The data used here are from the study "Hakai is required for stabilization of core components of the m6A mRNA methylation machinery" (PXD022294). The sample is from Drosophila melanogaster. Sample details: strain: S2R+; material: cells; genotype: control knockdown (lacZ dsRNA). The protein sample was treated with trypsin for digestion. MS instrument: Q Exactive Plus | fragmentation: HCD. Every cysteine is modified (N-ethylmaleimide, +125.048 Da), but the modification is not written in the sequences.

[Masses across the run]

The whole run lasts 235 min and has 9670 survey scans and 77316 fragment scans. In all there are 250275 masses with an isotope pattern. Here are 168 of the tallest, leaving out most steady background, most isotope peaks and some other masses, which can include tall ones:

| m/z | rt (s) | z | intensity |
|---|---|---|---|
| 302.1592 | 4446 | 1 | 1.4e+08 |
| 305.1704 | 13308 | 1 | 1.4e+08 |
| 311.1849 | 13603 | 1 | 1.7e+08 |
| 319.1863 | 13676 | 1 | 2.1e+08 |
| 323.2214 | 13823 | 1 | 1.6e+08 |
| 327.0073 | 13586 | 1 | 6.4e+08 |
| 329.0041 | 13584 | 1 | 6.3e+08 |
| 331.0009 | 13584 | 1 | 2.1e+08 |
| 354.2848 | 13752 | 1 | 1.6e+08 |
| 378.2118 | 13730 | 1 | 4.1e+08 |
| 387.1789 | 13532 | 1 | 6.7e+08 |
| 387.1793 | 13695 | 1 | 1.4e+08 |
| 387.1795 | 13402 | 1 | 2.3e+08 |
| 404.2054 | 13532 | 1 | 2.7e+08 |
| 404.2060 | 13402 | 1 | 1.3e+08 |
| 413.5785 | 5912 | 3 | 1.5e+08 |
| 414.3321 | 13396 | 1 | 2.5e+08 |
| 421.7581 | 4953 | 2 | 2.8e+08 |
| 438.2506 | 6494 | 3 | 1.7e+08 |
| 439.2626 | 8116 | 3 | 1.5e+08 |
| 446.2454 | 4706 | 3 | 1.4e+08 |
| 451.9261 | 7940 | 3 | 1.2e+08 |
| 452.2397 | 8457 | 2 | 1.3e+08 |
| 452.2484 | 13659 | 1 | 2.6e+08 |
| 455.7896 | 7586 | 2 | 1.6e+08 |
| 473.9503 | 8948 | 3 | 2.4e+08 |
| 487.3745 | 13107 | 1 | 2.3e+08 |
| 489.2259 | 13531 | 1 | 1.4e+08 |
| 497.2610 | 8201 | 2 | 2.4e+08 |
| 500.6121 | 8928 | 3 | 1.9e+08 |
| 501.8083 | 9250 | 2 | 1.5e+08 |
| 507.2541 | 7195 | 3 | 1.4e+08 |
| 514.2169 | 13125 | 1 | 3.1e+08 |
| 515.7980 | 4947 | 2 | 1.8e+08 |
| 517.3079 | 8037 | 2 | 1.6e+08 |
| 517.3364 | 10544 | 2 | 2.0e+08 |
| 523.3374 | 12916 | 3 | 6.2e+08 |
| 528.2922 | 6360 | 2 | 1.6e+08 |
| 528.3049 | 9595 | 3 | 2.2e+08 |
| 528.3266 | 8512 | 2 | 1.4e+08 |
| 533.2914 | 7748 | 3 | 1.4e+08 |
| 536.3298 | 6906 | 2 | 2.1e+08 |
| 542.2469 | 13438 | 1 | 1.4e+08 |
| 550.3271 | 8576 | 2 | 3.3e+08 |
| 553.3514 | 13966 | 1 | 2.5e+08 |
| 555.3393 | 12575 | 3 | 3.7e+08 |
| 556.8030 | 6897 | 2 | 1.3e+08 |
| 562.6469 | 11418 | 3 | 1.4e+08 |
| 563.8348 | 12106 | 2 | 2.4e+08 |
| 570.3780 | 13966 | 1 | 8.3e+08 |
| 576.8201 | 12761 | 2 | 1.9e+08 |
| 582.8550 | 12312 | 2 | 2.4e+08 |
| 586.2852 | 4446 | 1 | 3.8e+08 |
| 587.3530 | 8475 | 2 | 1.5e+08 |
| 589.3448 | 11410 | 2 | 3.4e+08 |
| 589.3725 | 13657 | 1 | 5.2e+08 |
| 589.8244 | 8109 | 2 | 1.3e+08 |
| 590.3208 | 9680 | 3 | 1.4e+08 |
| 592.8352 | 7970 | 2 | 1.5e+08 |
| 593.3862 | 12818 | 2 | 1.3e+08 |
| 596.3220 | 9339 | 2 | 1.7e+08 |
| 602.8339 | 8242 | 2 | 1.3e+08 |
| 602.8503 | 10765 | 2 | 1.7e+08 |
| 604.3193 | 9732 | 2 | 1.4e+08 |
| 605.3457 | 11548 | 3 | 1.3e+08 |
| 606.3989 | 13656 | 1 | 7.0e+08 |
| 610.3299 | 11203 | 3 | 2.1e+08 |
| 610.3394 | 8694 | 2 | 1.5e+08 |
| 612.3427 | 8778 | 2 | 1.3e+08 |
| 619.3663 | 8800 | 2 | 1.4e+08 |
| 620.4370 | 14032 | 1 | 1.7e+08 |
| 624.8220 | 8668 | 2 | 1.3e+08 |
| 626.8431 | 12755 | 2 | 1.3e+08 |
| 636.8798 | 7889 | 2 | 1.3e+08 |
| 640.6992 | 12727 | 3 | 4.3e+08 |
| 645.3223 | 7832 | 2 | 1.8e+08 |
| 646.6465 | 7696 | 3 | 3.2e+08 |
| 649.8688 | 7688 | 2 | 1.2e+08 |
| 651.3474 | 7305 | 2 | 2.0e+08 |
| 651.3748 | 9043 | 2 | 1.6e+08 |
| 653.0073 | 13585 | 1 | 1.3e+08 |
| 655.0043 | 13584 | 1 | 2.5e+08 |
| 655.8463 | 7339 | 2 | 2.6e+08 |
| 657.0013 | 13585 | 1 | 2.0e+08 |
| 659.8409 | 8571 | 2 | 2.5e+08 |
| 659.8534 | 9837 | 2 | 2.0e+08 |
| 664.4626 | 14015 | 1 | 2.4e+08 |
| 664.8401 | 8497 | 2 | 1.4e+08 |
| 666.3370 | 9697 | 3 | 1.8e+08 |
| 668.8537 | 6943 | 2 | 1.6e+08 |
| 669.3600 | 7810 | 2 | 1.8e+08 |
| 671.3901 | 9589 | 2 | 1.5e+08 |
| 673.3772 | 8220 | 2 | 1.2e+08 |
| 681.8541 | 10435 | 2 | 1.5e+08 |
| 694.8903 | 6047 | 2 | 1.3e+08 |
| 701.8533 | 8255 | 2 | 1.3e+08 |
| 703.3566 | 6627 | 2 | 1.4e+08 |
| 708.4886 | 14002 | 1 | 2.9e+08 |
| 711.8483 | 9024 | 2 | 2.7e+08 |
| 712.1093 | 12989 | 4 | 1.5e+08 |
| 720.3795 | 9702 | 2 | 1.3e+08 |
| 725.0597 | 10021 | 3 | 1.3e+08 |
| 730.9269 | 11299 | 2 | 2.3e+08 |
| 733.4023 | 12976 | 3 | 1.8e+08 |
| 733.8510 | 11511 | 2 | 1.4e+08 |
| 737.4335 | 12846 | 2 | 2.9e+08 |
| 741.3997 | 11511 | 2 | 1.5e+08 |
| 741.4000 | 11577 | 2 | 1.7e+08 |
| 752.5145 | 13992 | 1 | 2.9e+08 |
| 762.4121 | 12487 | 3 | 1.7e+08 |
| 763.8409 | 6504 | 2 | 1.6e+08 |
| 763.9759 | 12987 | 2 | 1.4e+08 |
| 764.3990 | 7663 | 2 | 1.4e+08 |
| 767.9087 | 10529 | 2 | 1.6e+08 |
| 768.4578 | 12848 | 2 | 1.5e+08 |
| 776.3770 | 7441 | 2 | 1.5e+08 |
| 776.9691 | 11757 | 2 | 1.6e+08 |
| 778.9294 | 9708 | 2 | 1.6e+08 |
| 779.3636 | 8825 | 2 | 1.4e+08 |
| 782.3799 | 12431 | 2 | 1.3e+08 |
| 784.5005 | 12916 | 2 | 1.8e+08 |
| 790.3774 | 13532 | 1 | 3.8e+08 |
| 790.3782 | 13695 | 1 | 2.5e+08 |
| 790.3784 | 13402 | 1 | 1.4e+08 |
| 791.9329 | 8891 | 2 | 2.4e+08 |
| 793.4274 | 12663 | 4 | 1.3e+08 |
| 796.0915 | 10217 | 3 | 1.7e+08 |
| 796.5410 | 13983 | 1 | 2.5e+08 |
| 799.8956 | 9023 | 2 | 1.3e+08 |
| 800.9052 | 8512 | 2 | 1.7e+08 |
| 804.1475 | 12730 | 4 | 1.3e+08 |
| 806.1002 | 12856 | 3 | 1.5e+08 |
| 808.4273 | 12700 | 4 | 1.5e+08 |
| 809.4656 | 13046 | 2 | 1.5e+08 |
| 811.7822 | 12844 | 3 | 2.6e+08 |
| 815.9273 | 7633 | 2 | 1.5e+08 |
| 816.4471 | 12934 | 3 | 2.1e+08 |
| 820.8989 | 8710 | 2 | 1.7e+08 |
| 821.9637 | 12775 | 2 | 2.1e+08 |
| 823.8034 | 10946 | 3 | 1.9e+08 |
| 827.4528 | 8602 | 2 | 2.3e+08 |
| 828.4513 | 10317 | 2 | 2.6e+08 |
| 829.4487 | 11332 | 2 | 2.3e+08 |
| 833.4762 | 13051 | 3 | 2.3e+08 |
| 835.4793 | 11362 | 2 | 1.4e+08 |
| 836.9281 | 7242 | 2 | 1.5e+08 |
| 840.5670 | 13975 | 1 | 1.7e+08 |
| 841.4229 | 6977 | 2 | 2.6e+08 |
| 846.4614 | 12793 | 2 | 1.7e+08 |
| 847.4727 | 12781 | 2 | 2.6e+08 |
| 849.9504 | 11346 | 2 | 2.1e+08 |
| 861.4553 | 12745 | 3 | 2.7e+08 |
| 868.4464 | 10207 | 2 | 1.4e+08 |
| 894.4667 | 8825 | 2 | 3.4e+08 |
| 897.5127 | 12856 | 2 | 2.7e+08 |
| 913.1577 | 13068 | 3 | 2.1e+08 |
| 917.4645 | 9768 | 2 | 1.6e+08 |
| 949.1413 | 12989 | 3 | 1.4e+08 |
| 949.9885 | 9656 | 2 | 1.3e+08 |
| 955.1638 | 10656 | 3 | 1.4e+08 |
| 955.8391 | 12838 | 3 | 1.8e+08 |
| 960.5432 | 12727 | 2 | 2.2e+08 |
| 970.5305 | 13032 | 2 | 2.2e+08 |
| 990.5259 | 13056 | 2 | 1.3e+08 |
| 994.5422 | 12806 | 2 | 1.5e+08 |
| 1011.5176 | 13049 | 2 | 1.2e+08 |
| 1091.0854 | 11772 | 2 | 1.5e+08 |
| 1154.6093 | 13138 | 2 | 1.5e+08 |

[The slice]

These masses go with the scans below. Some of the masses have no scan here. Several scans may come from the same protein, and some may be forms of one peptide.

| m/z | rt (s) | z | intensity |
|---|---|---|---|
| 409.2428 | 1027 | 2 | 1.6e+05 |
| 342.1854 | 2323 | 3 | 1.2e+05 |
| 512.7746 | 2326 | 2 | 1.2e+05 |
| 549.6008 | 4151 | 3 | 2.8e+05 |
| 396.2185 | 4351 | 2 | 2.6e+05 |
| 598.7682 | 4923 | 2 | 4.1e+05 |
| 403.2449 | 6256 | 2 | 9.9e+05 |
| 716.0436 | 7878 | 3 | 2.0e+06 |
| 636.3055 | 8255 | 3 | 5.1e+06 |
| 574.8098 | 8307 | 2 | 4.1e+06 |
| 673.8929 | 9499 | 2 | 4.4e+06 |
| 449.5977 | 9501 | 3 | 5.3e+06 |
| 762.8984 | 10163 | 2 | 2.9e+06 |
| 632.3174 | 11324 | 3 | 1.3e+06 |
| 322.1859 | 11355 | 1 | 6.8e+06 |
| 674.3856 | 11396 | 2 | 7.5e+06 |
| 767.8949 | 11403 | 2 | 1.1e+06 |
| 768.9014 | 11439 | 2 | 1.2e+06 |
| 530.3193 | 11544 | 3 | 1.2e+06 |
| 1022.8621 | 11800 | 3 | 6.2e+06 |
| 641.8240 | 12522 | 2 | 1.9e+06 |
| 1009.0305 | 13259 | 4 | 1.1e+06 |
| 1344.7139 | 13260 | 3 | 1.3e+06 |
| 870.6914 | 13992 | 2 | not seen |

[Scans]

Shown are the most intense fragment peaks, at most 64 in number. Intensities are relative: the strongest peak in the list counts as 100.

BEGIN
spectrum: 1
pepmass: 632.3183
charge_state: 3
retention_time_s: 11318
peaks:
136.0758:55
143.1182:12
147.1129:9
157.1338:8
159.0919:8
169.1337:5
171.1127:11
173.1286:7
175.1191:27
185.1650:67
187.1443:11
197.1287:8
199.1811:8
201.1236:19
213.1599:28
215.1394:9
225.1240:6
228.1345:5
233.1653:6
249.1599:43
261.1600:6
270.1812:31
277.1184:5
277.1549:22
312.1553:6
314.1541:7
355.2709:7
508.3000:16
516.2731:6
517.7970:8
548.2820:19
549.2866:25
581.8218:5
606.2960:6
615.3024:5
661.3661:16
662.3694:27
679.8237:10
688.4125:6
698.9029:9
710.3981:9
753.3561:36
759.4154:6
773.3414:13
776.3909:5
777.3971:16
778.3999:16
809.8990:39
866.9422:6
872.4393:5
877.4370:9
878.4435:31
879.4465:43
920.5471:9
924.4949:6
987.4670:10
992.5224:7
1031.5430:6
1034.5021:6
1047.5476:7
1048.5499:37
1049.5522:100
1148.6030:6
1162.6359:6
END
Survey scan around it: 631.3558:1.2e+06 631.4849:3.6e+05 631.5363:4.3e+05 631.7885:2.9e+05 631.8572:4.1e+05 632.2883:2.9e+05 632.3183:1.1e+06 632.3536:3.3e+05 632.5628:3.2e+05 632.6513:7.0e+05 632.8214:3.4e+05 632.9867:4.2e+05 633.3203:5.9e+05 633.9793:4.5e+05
Best match: YLIFEELCKQNVDR
Assignment confidence: 0.99
Other candidates: none close
What each peak is:
imm(Y): 136.0758
a2: 249.1599
y12^2: 809.8990
y11^2: 753.3561
y1: 175.1191
b2: 277.1549
y7: 987.4670
y10^2: 679.8237
y9-H2O^2: 606.2960
y6: 759.4154
y9^2: 615.3024

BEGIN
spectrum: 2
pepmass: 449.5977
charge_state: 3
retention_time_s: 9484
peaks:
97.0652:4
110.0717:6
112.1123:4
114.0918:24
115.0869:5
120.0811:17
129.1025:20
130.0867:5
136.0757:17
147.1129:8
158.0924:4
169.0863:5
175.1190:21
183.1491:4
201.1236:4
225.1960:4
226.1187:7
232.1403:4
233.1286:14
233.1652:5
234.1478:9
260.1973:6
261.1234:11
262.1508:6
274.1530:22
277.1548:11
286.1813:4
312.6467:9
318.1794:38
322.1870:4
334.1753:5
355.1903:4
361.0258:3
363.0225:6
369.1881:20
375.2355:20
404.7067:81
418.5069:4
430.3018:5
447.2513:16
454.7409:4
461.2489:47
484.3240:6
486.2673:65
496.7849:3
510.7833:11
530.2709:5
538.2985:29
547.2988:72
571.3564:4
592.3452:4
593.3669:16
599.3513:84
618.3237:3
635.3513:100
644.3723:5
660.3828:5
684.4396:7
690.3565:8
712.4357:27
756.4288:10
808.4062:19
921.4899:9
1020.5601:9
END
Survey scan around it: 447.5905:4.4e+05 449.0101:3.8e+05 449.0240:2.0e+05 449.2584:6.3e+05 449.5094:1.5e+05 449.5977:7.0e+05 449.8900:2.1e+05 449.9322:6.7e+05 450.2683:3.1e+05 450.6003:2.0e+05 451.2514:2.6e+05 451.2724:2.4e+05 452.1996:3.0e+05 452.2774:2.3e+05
Best match: TRLDILPYLSR
Assignment confidence: 0.99
Other candidates: none close
What each peak is:
y5: 635.3513
b5: 599.3513
b4: 486.2673
y5^2: 318.1794
y4: 538.2985
b6: 712.4357
y1: 175.1190
y3: 375.2355
imm(Y): 136.0757
int. PY-CO: 233.1286
int. PY: 261.1234
int. YL: 277.1548
a6: 684.4396
y2: 262.1508
a5: 571.3564
y1-NH3: 158.0924
int. LS: 201.1236
y5-NH3: 618.3237

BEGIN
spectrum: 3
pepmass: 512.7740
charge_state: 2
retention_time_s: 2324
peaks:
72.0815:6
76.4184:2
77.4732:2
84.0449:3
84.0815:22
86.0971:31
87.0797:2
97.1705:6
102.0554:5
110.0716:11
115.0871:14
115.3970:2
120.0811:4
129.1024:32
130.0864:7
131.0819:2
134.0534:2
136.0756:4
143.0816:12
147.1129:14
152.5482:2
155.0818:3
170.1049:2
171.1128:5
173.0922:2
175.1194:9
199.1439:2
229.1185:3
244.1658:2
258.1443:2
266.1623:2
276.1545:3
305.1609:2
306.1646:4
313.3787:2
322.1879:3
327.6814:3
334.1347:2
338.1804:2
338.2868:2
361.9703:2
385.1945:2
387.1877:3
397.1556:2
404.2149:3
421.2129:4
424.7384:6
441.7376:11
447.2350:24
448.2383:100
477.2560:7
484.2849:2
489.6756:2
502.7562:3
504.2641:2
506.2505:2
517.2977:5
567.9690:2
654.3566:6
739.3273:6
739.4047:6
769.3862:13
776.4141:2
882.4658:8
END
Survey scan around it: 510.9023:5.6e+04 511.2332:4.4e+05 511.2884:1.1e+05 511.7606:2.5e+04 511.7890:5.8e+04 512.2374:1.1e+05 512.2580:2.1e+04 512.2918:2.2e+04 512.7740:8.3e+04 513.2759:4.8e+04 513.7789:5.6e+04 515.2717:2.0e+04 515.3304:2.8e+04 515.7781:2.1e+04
Best match: AAIDHLQEK
Assignment confidence: 0.99
Other candidates: none close
What each peak is:
y1-H2O: 129.1024
imm(L/I): 86.0971
imm(K-NH3): 84.0815
y1: 147.1129
a2: 115.0871
y6: 769.3862
b2: 143.0816
imm(H): 110.0716
y7^2: 441.7376
y7: 882.4658
y8^2: 477.2560
y1-NH3: 130.0864
y5: 654.3566
imm(E): 102.0554
y4: 517.2977
y5^2: 327.6814
y3: 404.2149
y3-NH3: 387.1877
y2: 276.1545
imm(E-H2O): 84.0449
y6^2: 385.1945
y2-H2O: 258.1443
prec-NH3^2: 504.2641

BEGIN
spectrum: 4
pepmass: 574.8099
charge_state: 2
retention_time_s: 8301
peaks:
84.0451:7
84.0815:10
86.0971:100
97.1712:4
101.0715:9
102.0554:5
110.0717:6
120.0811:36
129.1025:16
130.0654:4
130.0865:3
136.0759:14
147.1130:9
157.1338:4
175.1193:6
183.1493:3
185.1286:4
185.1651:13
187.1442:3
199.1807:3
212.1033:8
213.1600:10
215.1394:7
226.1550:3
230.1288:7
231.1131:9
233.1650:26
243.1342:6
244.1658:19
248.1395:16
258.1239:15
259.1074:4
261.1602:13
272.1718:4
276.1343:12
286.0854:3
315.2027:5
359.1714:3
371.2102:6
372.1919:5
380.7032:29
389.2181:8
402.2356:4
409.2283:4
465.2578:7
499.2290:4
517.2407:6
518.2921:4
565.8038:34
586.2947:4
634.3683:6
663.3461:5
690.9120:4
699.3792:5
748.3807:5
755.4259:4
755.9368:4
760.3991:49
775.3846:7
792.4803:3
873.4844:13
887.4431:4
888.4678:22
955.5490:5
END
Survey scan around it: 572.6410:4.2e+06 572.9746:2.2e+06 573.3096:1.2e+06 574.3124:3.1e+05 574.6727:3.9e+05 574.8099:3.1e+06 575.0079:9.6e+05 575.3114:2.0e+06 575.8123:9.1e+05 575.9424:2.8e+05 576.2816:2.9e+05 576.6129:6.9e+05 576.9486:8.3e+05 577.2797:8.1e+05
Best match: QFLPNFSAPK
Assignment confidence: 0.99
Other candidates: none close
What each peak is:
imm(L/I): 86.0971
y7: 760.3991
imm(F): 120.0811
prec-H2O^2: 565.8038
y7^2: 380.7032
int. FL-CO: 233.1650
y2: 244.1658
y1-H2O: 129.1025
a2: 248.1395
b2-H2O: 258.1239
int. FL: 261.1602
y8: 873.4844
b2: 276.1343
imm(K-NH3): 84.0815
y1: 147.1130
a1: 101.0715
b3: 389.2181
int. PN: 212.1033
imm(Q-NH3): 84.0451
int. PNFSA: 517.2407
b3-H2O: 371.2102
b3-NH3: 372.1919
y6: 663.3461
y3: 315.2027
b2-NH3: 259.1074
y4: 402.2356
b8-H2O: 887.4431
y2-H2O: 226.1550
y1-NH3: 130.0865
int. PNF: 359.1714

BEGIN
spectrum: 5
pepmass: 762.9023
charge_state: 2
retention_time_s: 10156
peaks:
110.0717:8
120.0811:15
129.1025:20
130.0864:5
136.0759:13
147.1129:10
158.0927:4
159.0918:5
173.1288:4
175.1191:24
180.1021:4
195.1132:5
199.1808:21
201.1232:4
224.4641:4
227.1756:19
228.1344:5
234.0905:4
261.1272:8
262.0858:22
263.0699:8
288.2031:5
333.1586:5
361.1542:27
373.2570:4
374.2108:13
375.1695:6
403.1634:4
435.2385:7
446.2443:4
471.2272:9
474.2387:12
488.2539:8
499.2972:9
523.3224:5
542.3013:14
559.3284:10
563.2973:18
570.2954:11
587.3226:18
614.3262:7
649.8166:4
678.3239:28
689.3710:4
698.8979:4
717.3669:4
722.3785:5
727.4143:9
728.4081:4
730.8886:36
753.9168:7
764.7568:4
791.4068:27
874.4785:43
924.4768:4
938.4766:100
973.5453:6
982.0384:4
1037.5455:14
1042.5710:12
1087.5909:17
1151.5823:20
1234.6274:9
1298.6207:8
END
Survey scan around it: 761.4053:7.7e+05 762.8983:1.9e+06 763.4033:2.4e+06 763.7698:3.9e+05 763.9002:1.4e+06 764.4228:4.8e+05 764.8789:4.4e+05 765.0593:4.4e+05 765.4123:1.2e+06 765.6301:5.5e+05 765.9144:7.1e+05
Best match: LLM(ox)NVFLDQM(ox)LR
Assignment confidence: 0.99
Other candidates: none close
What each peak is:
y7: 938.4766
y7-CH4SO: 874.4785
y5: 678.3239
int. M(ox)NV: 361.1542
y6: 791.4068
y1: 175.1191
int. M(ox)N: 262.0858
a2: 199.1808
y9: 1151.5823
b2: 227.1756
b5: 587.3226
y4: 563.2973
y9-CH4SO: 1087.5909
imm(F): 120.0811
y8: 1037.5455
b3: 374.2108
int. LM(ox)NV: 474.2387
b5-NH3: 570.2954
a5: 559.3284
y10-CH4SO: 1234.6274
y6-CH4SO: 727.4143
b4-NH3: 471.2272
y4-CH4SO: 499.2972
b4: 488.2539
int. LM(ox): 261.1272
y10: 1298.6207
y3: 435.2385
y5-CH4SO: 614.3262
y8-CH4SO: 973.5453
int. LM(ox)N: 375.1695
b5-CH4SO: 523.3224
y2: 288.2031
y10^2: 649.8166
b6-NH3: 717.3669
y1-NH3: 158.0927
int. M(ox)N-CO: 234.0905

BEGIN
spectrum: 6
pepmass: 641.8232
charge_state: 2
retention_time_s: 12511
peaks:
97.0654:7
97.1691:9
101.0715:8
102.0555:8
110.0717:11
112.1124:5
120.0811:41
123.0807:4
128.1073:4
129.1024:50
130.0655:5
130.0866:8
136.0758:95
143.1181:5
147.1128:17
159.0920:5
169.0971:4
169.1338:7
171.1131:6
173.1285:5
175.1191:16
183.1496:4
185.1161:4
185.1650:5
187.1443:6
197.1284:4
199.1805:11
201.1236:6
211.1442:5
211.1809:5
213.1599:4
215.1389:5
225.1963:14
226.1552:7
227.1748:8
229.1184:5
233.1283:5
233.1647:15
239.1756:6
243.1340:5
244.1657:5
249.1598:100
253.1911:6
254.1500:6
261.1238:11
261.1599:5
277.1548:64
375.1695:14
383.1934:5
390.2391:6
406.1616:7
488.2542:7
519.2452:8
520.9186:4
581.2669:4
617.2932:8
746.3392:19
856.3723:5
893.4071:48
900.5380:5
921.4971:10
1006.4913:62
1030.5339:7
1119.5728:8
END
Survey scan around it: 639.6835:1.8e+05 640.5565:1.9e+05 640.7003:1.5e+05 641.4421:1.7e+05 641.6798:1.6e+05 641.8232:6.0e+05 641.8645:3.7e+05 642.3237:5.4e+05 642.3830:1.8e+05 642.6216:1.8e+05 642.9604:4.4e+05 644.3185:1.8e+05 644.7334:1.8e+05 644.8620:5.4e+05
Against scan 1, this peptide measures about 612.30 Da lighter. Shared peaks include scan 1's b2. Shifted by that mass: that scan's y6 to 147.1128 (y1 here), y7 to 375.1695 (y2 here).
Best match: YLIFEELCK
Assignment confidence: 0.99
Other candidates: none close
What each peak is:
a2: 249.1598
imm(Y): 136.0758
b2: 277.1548
y7: 1006.4913
y1-H2O: 129.1024
y6: 893.4071
imm(F): 120.0811
y5: 746.3392
y1: 147.1128
int. IF-CO: 233.1647
y2: 375.1695
int. LI-CO: 199.1805
imm(E): 102.0555
y4: 617.2932
y1-NH3: 130.0866
int. LI: 227.1748
y8: 1119.5728
int. IFEE: 519.2452
int. FEE: 406.1616
y3: 488.2542
b3: 390.2391
int. EL-CO: 215.1389
int. IF: 261.1599
int. EL: 243.1340

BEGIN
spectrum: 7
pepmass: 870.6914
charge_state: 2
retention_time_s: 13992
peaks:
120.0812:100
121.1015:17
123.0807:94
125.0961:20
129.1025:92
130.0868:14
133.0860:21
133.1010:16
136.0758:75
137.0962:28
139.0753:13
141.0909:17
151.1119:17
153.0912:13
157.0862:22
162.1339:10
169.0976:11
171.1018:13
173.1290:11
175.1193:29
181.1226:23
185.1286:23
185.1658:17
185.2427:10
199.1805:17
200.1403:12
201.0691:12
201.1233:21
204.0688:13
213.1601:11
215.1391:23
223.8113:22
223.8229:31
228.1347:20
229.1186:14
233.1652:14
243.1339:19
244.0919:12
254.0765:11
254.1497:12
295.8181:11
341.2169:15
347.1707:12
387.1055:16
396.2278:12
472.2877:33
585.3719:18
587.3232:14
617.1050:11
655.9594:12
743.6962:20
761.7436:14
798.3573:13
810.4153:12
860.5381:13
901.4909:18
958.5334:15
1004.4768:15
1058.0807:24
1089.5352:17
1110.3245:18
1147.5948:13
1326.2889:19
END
Best match: unassigned

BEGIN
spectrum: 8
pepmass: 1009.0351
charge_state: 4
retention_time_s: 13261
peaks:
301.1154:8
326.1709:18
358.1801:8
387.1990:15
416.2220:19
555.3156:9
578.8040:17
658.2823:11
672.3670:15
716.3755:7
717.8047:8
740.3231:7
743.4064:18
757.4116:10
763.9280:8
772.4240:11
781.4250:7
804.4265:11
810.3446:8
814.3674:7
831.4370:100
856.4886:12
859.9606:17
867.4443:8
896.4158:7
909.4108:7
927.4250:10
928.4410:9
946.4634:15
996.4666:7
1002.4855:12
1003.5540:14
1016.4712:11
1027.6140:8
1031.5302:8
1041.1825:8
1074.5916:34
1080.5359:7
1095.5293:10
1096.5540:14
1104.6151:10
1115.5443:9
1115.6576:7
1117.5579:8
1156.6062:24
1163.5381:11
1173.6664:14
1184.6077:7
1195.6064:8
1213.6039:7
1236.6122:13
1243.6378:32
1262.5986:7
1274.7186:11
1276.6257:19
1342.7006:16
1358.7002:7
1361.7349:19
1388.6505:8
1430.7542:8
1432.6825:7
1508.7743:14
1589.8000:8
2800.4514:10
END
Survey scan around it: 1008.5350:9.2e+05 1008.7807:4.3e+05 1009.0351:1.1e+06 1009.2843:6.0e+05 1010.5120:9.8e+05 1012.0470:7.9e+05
Best match: LVESTNILNTLYSIISLGVSNDQNVVSPLDPPDSLFR at M+3
Assignment confidence: 0.55
Other candidates: none close
What each peak is:
y7: 831.4370
y11: 1243.6378
y10: 1156.6062
y7^2: 416.2220
b12: 1361.7349
int. PLD: 326.1709
y10^2: 578.8040
y12: 1342.7006
y8: 946.4634
b7: 757.4116
b13-H2O: 1430.7542
y6-H2O: 716.3755

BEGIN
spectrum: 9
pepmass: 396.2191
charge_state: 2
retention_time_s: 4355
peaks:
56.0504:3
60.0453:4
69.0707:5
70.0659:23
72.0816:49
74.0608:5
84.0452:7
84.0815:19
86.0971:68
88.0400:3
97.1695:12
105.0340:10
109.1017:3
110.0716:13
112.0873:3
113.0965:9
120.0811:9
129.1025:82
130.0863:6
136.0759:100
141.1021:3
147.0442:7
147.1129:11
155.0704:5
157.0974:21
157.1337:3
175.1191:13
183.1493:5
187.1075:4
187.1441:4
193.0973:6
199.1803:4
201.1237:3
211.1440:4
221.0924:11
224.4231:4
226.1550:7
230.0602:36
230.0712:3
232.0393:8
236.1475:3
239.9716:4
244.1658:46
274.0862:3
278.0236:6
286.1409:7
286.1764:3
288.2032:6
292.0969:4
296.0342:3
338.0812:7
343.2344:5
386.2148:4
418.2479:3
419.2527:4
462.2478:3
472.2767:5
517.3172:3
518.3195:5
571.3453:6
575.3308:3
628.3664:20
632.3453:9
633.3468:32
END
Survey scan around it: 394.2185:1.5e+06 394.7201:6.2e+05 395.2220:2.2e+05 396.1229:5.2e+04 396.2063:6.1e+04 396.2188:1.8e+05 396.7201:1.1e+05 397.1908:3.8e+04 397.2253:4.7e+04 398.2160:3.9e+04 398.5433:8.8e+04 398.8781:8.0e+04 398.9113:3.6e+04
Best match: YGVEVPK
Assignment confidence: 0.95
Other candidates: none close
What each peak is:
imm(Y): 136.0759
y1-H2O: 129.1025
imm(V): 72.0816
y2: 244.1658
imm(P): 70.0659
y6: 628.3664
imm(K-NH3): 84.0815
b2: 221.0924
y1: 147.1129
int. GVE: 286.1409
imm(E-H2O): 84.0452
y2-H2O: 226.1550
a2: 193.0973
y5: 571.3453
y1-NH3: 130.0863
y3: 343.2344
y4: 472.2767
y5^2: 286.1764

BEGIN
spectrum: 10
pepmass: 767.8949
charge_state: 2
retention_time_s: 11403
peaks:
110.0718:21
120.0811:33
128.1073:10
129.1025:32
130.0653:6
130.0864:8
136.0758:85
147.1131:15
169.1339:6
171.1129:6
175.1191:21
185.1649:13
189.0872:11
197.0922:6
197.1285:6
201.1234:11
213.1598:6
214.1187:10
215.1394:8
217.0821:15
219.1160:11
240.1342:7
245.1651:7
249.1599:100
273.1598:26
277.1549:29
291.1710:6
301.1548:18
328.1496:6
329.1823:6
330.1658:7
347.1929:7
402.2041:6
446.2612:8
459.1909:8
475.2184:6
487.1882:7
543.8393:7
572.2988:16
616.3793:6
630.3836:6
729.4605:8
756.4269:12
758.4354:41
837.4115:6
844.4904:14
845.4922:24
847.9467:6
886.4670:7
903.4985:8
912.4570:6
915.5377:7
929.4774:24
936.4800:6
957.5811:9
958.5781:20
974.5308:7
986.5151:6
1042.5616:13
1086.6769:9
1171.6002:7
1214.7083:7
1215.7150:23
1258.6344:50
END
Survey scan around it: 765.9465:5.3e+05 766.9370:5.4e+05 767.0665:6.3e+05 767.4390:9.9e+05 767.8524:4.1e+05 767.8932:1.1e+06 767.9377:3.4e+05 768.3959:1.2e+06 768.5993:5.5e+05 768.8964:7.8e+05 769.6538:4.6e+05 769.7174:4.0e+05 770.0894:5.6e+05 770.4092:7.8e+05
Best match: YISEICAALVEAK
Assignment confidence: 0.99
Other candidates: none close
What each peak is:
a2: 249.1599
imm(Y): 136.0758
y11: 1258.6344
y1-H2O: 129.1025
b2: 277.1549
y8: 929.4774
int. SE: 217.0821
y1: 147.1131
int. LV-CO: 185.1649
y9: 1042.5616
y2-NH3: 201.1234
int. SE-CO: 189.0872
y4: 446.2612
y1-NH3: 130.0864
y10: 1171.6002
y3-NH3: 330.1658
y3: 347.1929
b4-H2O: 475.2184
y3-H2O: 329.1823
int. LV: 213.1598
y8-NH3: 912.4570
y6: 630.3836

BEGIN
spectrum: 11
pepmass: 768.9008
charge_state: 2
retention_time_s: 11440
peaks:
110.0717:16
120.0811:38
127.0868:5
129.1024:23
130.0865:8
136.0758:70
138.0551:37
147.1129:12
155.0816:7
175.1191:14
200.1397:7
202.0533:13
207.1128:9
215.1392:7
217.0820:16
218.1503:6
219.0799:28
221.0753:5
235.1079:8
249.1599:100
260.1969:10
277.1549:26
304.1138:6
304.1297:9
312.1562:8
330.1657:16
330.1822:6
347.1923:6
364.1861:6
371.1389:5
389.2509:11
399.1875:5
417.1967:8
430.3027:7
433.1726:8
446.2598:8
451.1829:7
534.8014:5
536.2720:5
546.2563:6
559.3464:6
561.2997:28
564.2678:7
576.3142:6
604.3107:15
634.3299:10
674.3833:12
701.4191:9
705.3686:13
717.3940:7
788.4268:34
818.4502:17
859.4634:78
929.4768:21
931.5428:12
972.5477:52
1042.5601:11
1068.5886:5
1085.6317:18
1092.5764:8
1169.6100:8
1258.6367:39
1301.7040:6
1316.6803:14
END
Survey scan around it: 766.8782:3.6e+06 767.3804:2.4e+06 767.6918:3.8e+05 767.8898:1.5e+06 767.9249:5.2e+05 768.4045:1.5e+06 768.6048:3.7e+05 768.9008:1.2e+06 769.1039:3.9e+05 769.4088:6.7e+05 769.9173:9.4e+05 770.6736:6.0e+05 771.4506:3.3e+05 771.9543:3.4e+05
Best match: YISEICAALVEAK at M+2
Assignment confidence: 0.99
Other candidates: none close
What each peak is:
a2: 249.1599
imm(Y): 136.0758
y11: 1258.6367
b2: 277.1549
y1-H2O: 129.1024
y8: 929.4768
y3-NH3: 330.1657
y1: 147.1129
y9: 1042.5601
y7: 701.4191
y1-NH3: 130.0865
y4: 446.2598
y2-H2O: 200.1397
y3: 347.1923
y5: 559.3464
b3: 364.1861
y2: 218.1503
int. CAA: 371.1389
Probably co-isolated: FSSELLANIGDITR, charge 2, m/z 768.41; its peaks: y1 175.1191, b2 235.1079, y3 389.2509, b4 451.1829, y5 561.2997, b5 564.2678, y6 674.3833, y7 788.4268, y8 859.4634, y9 972.5477, y10 1085.6317, y12 1301.7040

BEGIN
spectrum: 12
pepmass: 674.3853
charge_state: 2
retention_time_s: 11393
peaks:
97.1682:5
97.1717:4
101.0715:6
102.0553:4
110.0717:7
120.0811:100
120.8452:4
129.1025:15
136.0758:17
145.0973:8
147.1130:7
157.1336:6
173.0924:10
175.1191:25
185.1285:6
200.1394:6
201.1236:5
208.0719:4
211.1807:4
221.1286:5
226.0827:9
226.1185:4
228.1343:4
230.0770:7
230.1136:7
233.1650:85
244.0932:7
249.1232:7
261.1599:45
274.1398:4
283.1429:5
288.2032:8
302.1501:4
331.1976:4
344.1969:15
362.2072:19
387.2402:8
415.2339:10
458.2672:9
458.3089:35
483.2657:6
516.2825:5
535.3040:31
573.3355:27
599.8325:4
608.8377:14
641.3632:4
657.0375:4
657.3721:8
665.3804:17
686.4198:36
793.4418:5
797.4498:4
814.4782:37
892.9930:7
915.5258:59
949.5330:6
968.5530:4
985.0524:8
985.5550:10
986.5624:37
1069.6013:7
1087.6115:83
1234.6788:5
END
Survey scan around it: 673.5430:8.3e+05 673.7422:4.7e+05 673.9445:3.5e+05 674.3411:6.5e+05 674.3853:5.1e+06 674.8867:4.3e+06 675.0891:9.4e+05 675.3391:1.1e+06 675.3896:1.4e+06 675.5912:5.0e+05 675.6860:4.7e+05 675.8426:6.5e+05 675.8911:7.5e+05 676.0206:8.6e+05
Best match: LFTATQLDGLLR
Assignment confidence: 0.99
Other candidates: none close
What each peak is:
imm(F): 120.0811
a2: 233.1650
y10: 1087.6115
y8: 915.5258
b2: 261.1599
y7: 814.4782
y9: 986.5624
y6: 686.4198
y4: 458.3089
y10-H2O^2: 535.3040
y5: 573.3355
y1: 175.1191
b3: 362.2072
prec-H2O^2: 665.3804
b3-H2O: 344.1969
y11-H2O^2: 608.8377
b4-H2O: 415.2339
int. TA: 173.0924
y8^2: 458.2672
int. TA-CO: 145.0973
y2: 288.2032
int. FT: 249.1232
int. TQ: 230.1136
y10-H2O: 1069.6013
imm(Q): 101.0715
y11: 1234.6788
int. FT-CO: 221.1286
b5-H2O: 516.2825
y7-NH3: 797.4498
y9-H2O: 968.5530
int. TAT: 274.1398

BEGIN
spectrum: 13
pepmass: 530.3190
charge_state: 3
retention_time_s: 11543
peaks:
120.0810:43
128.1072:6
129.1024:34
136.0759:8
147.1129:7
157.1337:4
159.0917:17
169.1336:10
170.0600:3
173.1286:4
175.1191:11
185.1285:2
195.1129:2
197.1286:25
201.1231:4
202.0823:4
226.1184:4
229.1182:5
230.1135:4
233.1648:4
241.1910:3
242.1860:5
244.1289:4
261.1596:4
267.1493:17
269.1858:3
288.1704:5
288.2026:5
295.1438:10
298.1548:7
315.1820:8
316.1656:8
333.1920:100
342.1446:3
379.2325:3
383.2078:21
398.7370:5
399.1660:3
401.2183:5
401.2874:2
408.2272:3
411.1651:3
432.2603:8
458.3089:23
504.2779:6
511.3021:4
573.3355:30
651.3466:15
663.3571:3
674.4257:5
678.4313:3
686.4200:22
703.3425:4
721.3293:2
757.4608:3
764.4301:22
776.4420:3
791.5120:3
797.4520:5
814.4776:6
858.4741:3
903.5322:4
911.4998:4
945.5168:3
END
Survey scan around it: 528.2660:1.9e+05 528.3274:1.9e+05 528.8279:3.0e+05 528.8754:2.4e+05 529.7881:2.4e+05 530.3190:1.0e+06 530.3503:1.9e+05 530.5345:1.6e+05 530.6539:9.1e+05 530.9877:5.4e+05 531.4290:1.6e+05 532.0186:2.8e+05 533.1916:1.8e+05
Compared with scan 12, the neutral mass is about 241.18 Da heavier. Recurring here: scan 12's y1, y2, y4, y5, y6 and y7.
Best match: LKLFTATQLDGLLR
Assignment confidence: 0.99
Other candidates: none close
What each peak is:
imm(F): 120.0810
y5: 573.3355
y4: 458.3089
y6: 686.4200
y1: 175.1191
b3-H2O^2: 169.1336
y7: 814.4776
b2: 242.1860
b6: 674.4257
y7-NH3: 797.4520
y7-H2O^2: 398.7370
y2: 288.2026
b8: 903.5322
b7-H2O^2: 379.2325
b7-H2O: 757.4608
y3: 401.2874
Probably co-isolated: FFLFLSER, charge 2, m/z 529.79; its peaks: b2 295.1438, b3 408.2272, y4 504.2779, y5 651.3466, y6 764.4301, y7 911.4998

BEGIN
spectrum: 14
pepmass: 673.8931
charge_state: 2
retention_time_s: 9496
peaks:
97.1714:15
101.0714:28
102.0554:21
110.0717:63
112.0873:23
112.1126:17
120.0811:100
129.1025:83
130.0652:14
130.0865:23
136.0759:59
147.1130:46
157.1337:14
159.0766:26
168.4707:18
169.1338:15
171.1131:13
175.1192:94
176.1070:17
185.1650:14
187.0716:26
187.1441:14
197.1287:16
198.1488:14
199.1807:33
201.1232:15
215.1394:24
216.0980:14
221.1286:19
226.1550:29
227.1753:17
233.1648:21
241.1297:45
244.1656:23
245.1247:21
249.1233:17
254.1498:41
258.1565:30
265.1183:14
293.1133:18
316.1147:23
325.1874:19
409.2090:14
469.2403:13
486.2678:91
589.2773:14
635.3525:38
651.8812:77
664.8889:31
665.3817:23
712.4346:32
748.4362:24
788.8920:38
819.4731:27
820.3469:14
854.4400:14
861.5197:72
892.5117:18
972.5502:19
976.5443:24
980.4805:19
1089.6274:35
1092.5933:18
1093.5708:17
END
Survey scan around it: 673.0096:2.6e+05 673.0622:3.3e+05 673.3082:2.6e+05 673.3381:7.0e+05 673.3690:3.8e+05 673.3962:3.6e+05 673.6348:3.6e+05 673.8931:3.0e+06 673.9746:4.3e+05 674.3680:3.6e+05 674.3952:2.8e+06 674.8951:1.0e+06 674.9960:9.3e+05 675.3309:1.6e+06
The same neutral mass as scan 2, at another charge and at about the same time. Shared peaks include that scan's b4, b6, y1 and y5.
Best match: TRLDILPYLSR
Assignment confidence: 0.99
Other candidates: none close
What each peak is:
y1: 175.1192
b4: 486.2678
y7: 861.5197
imm(Y): 136.0759
b2-NH3: 241.1297
y5: 635.3525
y9: 1089.6274
b6: 712.4346
prec-H2O^2: 664.8889
b2: 258.1565
y6: 748.4362
y8: 976.5443
prec-NH3^2: 665.3817
imm(R-NH3): 112.0873
y2-NH3: 245.1247
b8: 972.5502
b4-NH3: 469.2403

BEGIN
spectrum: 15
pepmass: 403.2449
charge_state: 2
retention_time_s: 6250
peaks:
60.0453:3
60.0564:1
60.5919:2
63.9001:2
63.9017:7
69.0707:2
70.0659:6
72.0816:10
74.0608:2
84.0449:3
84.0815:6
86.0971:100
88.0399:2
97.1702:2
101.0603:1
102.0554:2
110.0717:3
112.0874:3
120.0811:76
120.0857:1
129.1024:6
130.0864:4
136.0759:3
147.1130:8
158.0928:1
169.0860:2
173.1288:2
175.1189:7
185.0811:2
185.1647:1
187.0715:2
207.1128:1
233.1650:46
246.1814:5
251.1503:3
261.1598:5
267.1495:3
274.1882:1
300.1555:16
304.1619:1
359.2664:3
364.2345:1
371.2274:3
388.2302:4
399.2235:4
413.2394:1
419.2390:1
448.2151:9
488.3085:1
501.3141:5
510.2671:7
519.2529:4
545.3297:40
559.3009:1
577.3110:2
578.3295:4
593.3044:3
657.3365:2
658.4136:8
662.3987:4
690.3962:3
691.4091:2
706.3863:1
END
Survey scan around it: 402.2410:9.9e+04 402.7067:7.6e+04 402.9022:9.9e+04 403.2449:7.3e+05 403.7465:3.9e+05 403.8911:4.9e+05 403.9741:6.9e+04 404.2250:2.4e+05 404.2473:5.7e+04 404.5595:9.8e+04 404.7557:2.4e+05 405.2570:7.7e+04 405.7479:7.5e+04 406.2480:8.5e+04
Best match: FIGELVK
Assignment confidence: 0.99
Other candidates: none close
What each peak is:
imm(L/I): 86.0971
imm(F): 120.0811
a2: 233.1650
y5: 545.3297
int. IGE: 300.1555
imm(V): 72.0816
y1: 147.1130
y6: 658.4136
y1-H2O: 129.1024
imm(K-NH3): 84.0815
y2: 246.1814
b2: 261.1598
y1-NH3: 130.0864
int. GELV: 399.2235
y3: 359.2664
imm(E-H2O): 84.0449
int. GE: 187.0715
imm(E): 102.0554
int. IGEL: 413.2394
y4: 488.3085
Probably co-isolated: IHLVDLAGSER, charge 3, m/z 403.89; its peaks: y1 175.1189, b2 251.1503, y2 304.1619, b3 364.2345, y4 448.2151, y5 519.2529, b5 578.3295, b6 691.4091

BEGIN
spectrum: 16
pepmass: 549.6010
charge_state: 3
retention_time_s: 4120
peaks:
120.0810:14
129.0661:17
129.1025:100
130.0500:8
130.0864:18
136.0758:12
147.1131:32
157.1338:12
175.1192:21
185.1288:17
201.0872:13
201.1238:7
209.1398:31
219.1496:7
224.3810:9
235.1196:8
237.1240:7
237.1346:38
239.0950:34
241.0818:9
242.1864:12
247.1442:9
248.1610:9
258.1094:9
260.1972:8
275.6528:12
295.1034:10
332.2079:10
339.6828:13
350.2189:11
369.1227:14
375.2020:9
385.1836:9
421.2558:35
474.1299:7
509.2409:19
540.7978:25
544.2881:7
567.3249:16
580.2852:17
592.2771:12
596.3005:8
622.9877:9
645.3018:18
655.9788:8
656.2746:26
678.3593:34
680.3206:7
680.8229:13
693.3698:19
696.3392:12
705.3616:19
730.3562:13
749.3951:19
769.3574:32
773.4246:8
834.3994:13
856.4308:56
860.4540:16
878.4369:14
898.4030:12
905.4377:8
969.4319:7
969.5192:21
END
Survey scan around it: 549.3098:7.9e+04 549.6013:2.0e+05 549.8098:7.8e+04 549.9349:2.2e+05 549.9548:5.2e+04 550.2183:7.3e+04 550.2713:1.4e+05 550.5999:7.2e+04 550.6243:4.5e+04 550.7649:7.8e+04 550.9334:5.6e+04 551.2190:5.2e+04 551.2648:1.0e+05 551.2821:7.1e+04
Best match: HVLAEQAELM(ox)NM(ox)TK
Assignment confidence: 0.99
Other candidates: none close
What each peak is:
y1-H2O: 129.1025
b2: 237.1346
b4: 421.2558
b6: 678.3593
y6: 769.3574
y1: 147.1131
a2: 209.1398
y5: 656.2746
b7: 749.3951
y4: 509.2409
y6-CH4SO: 705.3616
y1-NH3: 130.0864
b8: 878.4369
y7-CH4SO: 834.3994
b6^2: 339.6828
y7: 898.4030
b5^2: 275.6528
y5-CH4SO: 592.2771
b3: 350.2189
b3-H2O: 332.2079
y2: 248.1610
y6^2: 385.1836
b7^2: 375.2020
y8-CH4SO: 905.4377
y8: 969.4319

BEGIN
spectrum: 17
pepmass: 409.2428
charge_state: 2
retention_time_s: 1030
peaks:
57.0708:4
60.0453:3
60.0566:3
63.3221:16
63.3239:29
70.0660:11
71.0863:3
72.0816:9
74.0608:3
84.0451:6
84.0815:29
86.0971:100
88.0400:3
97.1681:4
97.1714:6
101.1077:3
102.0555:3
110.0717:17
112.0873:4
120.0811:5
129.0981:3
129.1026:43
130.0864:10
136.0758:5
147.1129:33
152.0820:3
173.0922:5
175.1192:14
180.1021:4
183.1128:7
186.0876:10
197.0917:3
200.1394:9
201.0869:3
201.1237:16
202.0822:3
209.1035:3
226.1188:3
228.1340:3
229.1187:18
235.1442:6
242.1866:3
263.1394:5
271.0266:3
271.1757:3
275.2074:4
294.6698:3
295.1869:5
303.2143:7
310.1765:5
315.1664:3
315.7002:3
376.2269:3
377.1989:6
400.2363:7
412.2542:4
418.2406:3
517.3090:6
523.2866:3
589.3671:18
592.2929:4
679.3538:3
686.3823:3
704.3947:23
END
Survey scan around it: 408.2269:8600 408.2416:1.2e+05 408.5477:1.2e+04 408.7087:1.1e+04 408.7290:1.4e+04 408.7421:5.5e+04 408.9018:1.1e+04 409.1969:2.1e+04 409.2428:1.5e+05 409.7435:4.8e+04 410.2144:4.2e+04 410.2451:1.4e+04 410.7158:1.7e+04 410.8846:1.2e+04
Best match: LDSNLKK
Assignment confidence: 0.40
Other candidates: none close
What each peak is:
imm(L/I): 86.0971
y1-H2O: 129.1026
y1: 147.1129
imm(K-NH3): 84.0815
y6: 704.3947
y5: 589.3671
b2: 229.1187
a2: 201.1237
y1-NH3: 130.0864
int. NL-CO: 200.1394
prec-H2O^2: 400.2363
y5^2: 295.1869
y2: 275.2074
int. SNL: 315.1664
y6-H2O: 686.3823
int. NL: 228.1340
imm(D): 88.0400
imm(K): 101.1077
imm(S): 60.0453
int. LK: 242.1866
int. SN: 202.0822

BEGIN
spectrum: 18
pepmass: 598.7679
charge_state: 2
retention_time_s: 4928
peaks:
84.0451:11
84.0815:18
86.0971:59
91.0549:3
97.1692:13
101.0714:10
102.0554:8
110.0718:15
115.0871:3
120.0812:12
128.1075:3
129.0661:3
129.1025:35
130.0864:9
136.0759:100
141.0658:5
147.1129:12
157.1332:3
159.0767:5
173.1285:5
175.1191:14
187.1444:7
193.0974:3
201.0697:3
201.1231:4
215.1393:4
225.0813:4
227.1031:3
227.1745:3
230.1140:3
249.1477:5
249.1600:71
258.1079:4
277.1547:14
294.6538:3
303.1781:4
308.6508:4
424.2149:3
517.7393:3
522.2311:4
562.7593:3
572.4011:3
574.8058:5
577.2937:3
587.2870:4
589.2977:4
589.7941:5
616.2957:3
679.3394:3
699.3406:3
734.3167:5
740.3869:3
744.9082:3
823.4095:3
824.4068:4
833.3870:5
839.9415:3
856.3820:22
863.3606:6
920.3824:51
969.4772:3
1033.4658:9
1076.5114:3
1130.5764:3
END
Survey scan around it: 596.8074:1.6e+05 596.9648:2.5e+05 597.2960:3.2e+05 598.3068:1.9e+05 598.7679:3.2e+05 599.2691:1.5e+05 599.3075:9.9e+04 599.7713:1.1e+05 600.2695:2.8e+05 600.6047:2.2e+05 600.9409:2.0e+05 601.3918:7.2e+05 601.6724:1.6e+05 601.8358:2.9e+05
Best match: YLGEM(ox)YNYK
Assignment confidence: 0.99
Other candidates: none close
What each peak is:
imm(Y): 136.0759
a2: 249.1600
imm(L/I): 86.0971
y7: 920.3824
y1-H2O: 129.1025
y7-CH4SO: 856.3820
imm(K-NH3): 84.0815
b2: 277.1547
y1: 147.1129
imm(E-H2O): 84.0451
y1-NH3: 130.0864
y8: 1033.4658
imm(E): 102.0554
y6: 863.3606
y5: 734.3167
y4: 587.2870
y3: 424.2149

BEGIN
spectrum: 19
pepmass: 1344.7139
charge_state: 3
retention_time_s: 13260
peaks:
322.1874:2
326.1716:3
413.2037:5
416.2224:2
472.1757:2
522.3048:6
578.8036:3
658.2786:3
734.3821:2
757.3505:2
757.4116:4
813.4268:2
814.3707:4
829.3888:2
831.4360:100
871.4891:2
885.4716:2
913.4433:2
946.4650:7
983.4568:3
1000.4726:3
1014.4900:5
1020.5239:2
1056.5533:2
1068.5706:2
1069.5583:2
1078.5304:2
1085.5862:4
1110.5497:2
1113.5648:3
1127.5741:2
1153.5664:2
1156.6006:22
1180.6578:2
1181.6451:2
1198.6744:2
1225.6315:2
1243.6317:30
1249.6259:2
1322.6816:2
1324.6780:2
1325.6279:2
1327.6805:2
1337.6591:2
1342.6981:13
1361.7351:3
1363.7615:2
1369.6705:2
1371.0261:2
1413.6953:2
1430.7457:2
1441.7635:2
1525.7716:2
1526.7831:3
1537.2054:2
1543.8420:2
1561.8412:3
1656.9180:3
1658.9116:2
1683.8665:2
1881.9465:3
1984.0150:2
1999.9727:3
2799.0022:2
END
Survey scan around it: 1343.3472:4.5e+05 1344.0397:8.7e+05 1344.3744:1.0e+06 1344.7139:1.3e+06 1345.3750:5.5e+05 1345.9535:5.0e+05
Best match: LVESTNILNTLYSIISLGVSNDQNVVSPLDPPDSLFR at M+2
Assignment confidence: 0.90
Other candidates: none close
What each peak is:
y7: 831.4360
y11: 1243.6317
y10: 1156.6006
y12: 1342.6981
y8: 946.4650
y4: 522.3048
int. SPLD: 413.2037
b7: 757.4116
b10: 1085.5862
int. PLD: 326.1716
b15-H2O: 1656.9180
y18: 1999.9727
b12: 1361.7351
y10^2: 578.8036
b14: 1561.8412
y2: 322.1874
b14-H2O: 1543.8420
y6: 734.3821
y7^2: 416.2224
y20^2: 1078.5304
b11-H2O: 1180.6578
y7-H2O: 813.4268
b11-NH3: 1181.6451
y13: 1441.7635
y15: 1683.8665
b13-H2O: 1430.7457
int. NDQN: 472.1757
y11-H2O: 1225.6315
b11: 1198.6744
b10-NH3: 1068.5706
y12-H2O: 1324.6780

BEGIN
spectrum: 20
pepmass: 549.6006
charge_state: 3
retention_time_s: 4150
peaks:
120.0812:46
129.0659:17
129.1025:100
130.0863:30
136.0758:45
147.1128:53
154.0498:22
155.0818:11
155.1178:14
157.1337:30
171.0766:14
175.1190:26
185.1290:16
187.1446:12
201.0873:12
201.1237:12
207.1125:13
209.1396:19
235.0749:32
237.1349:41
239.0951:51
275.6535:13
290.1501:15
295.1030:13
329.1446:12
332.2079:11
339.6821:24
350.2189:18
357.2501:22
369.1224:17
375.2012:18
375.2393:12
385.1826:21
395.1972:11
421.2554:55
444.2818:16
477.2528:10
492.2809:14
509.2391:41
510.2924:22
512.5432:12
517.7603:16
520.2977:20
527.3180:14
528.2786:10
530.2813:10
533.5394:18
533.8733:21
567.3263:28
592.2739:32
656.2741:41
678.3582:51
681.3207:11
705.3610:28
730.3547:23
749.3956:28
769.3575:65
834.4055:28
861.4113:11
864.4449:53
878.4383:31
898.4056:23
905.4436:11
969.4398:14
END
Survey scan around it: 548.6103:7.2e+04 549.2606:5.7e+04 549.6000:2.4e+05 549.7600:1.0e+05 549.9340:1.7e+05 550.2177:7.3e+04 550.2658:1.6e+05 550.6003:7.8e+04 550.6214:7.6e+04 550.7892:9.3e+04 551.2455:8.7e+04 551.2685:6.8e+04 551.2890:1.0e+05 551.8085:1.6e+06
Same precursor as scan 16. Shared peaks include that scan's b8, y1, y4, y5, y6, y6^2, y7 and y8.
Best match: HVLAEQAELM(ox)NM(ox)TK
Assignment confidence: 0.99
Other candidates: none close
What each peak is:
y1-H2O: 129.1025
y6: 769.3575
b4: 421.2554
y1: 147.1128
b6: 678.3582
y5: 656.2741
b2: 237.1349
y4: 509.2391
y5-CH4SO: 592.2739
b8: 878.4383
y1-NH3: 130.0863
b7: 749.3956
y7-CH4SO: 834.4055
y6-CH4SO: 705.3610
b6^2: 339.6821
y7: 898.4056
y6^2: 385.1826
a2: 209.1396
b3: 350.2189
b7^2: 375.2012
y8: 969.4398
b5^2: 275.6535
int. AEQ: 329.1446
y8-CH4SO: 905.4436
b3-H2O: 332.2079
b8-NH3: 861.4113
y3: 395.1972

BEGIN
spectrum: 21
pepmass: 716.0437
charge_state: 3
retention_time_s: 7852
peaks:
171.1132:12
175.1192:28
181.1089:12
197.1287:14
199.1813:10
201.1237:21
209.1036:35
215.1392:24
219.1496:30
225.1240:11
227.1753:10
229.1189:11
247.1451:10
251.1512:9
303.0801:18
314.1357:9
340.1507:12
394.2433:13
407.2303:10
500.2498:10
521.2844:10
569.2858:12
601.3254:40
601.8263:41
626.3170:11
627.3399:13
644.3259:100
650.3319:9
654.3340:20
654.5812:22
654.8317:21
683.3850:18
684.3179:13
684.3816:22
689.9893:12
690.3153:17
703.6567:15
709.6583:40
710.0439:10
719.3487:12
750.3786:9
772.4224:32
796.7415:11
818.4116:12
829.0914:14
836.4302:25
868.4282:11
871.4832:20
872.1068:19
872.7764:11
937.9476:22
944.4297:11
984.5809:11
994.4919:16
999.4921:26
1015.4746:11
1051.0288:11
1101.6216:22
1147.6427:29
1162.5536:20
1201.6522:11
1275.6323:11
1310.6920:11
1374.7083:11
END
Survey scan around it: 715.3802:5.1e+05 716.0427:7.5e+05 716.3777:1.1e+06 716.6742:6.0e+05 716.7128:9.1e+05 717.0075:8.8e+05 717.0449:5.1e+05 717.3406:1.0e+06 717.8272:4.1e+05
Best match: HAAQIESVYYLVKPPESSK
Assignment confidence: 0.99
Other candidates: none close
What each peak is:
y6: 644.3259
b2: 209.1036
y7: 772.4224
y10: 1147.6427
b9: 999.4921
b8: 836.4302
y8: 871.4832
b10: 1162.5536
a2: 181.1089
b7-H2O: 719.3487
b8-H2O: 818.4116
y9: 984.5809
y11: 1310.6920
y6-H2O: 626.3170
b12: 1374.7083
b11: 1275.6323
b5: 521.2844
prec-H2O^3: 710.0439
b9^2: 500.2498
int. PES: 314.1357
b6: 650.3319

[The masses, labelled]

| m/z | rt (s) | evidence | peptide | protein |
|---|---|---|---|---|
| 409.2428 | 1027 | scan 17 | LDSNLKK (only a guess) | Upf2, if the peptide is right |
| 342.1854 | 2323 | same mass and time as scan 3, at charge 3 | AAIDHLQEK | Upf2 |
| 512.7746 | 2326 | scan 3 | AAIDHLQEK | Upf2 |
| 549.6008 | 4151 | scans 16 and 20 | HVLAEQAELM(ox)NM(ox)TK | Upf2 |
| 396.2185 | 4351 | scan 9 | YGVEVPK | Upf2 |
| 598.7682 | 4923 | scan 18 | YLGEM(ox)YNYK | Upf2 |
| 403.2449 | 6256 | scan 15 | FIGELVK | Upf2 |
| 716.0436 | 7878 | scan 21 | HAAQIESVYYLVKPPESSK | Upf2 |
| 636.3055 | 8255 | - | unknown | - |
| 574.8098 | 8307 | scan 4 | QFLPNFSAPK | Upf2 |
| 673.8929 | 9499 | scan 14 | TRLDILPYLSR | Upf2 |
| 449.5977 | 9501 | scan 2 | TRLDILPYLSR | Upf2 |
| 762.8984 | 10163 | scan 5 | LLM(ox)NVFLDQM(ox)LR | Upf2 |
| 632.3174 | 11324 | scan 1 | YLIFEELCKQNVDR | Upf2 |
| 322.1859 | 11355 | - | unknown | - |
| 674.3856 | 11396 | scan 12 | LFTATQLDGLLR | Upf2 |
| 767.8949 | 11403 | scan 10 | YISEICAALVEAK | Upf2 |
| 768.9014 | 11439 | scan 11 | YISEICAALVEAK at M+2 | Upf2 |
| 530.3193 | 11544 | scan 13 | LKLFTATQLDGLLR | Upf2 |
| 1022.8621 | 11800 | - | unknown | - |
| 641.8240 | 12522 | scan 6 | YLIFEELCK | Upf2 |
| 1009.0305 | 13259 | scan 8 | LVESTNILNTLYSIISLGVSNDQNVVSPLDPPDSLFR at M+3 (uncertain) | Upf2, if the peptide is right |
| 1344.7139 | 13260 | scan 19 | LVESTNILNTLYSIISLGVSNDQNVVSPLDPPDSLFR at M+2 | Upf2 |
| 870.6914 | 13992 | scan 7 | unknown | - |

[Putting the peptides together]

- Scans 1, 2, 3, 4, 5, 6, 9, 10, 11, 12, 13, 14, 15, 16, 18, 19, 20 and 21: 15 peptides of RE04053p (Upf2, Q9W3L1). These scans cover residues 114-127, 137-149, 270-276, 302-315, 408-417, 557-567, 612-618, 665-676, 687-705, 720-733, 817-862 and 946-954 of its 1241 residues. Scans 8 and 17 may belong here too.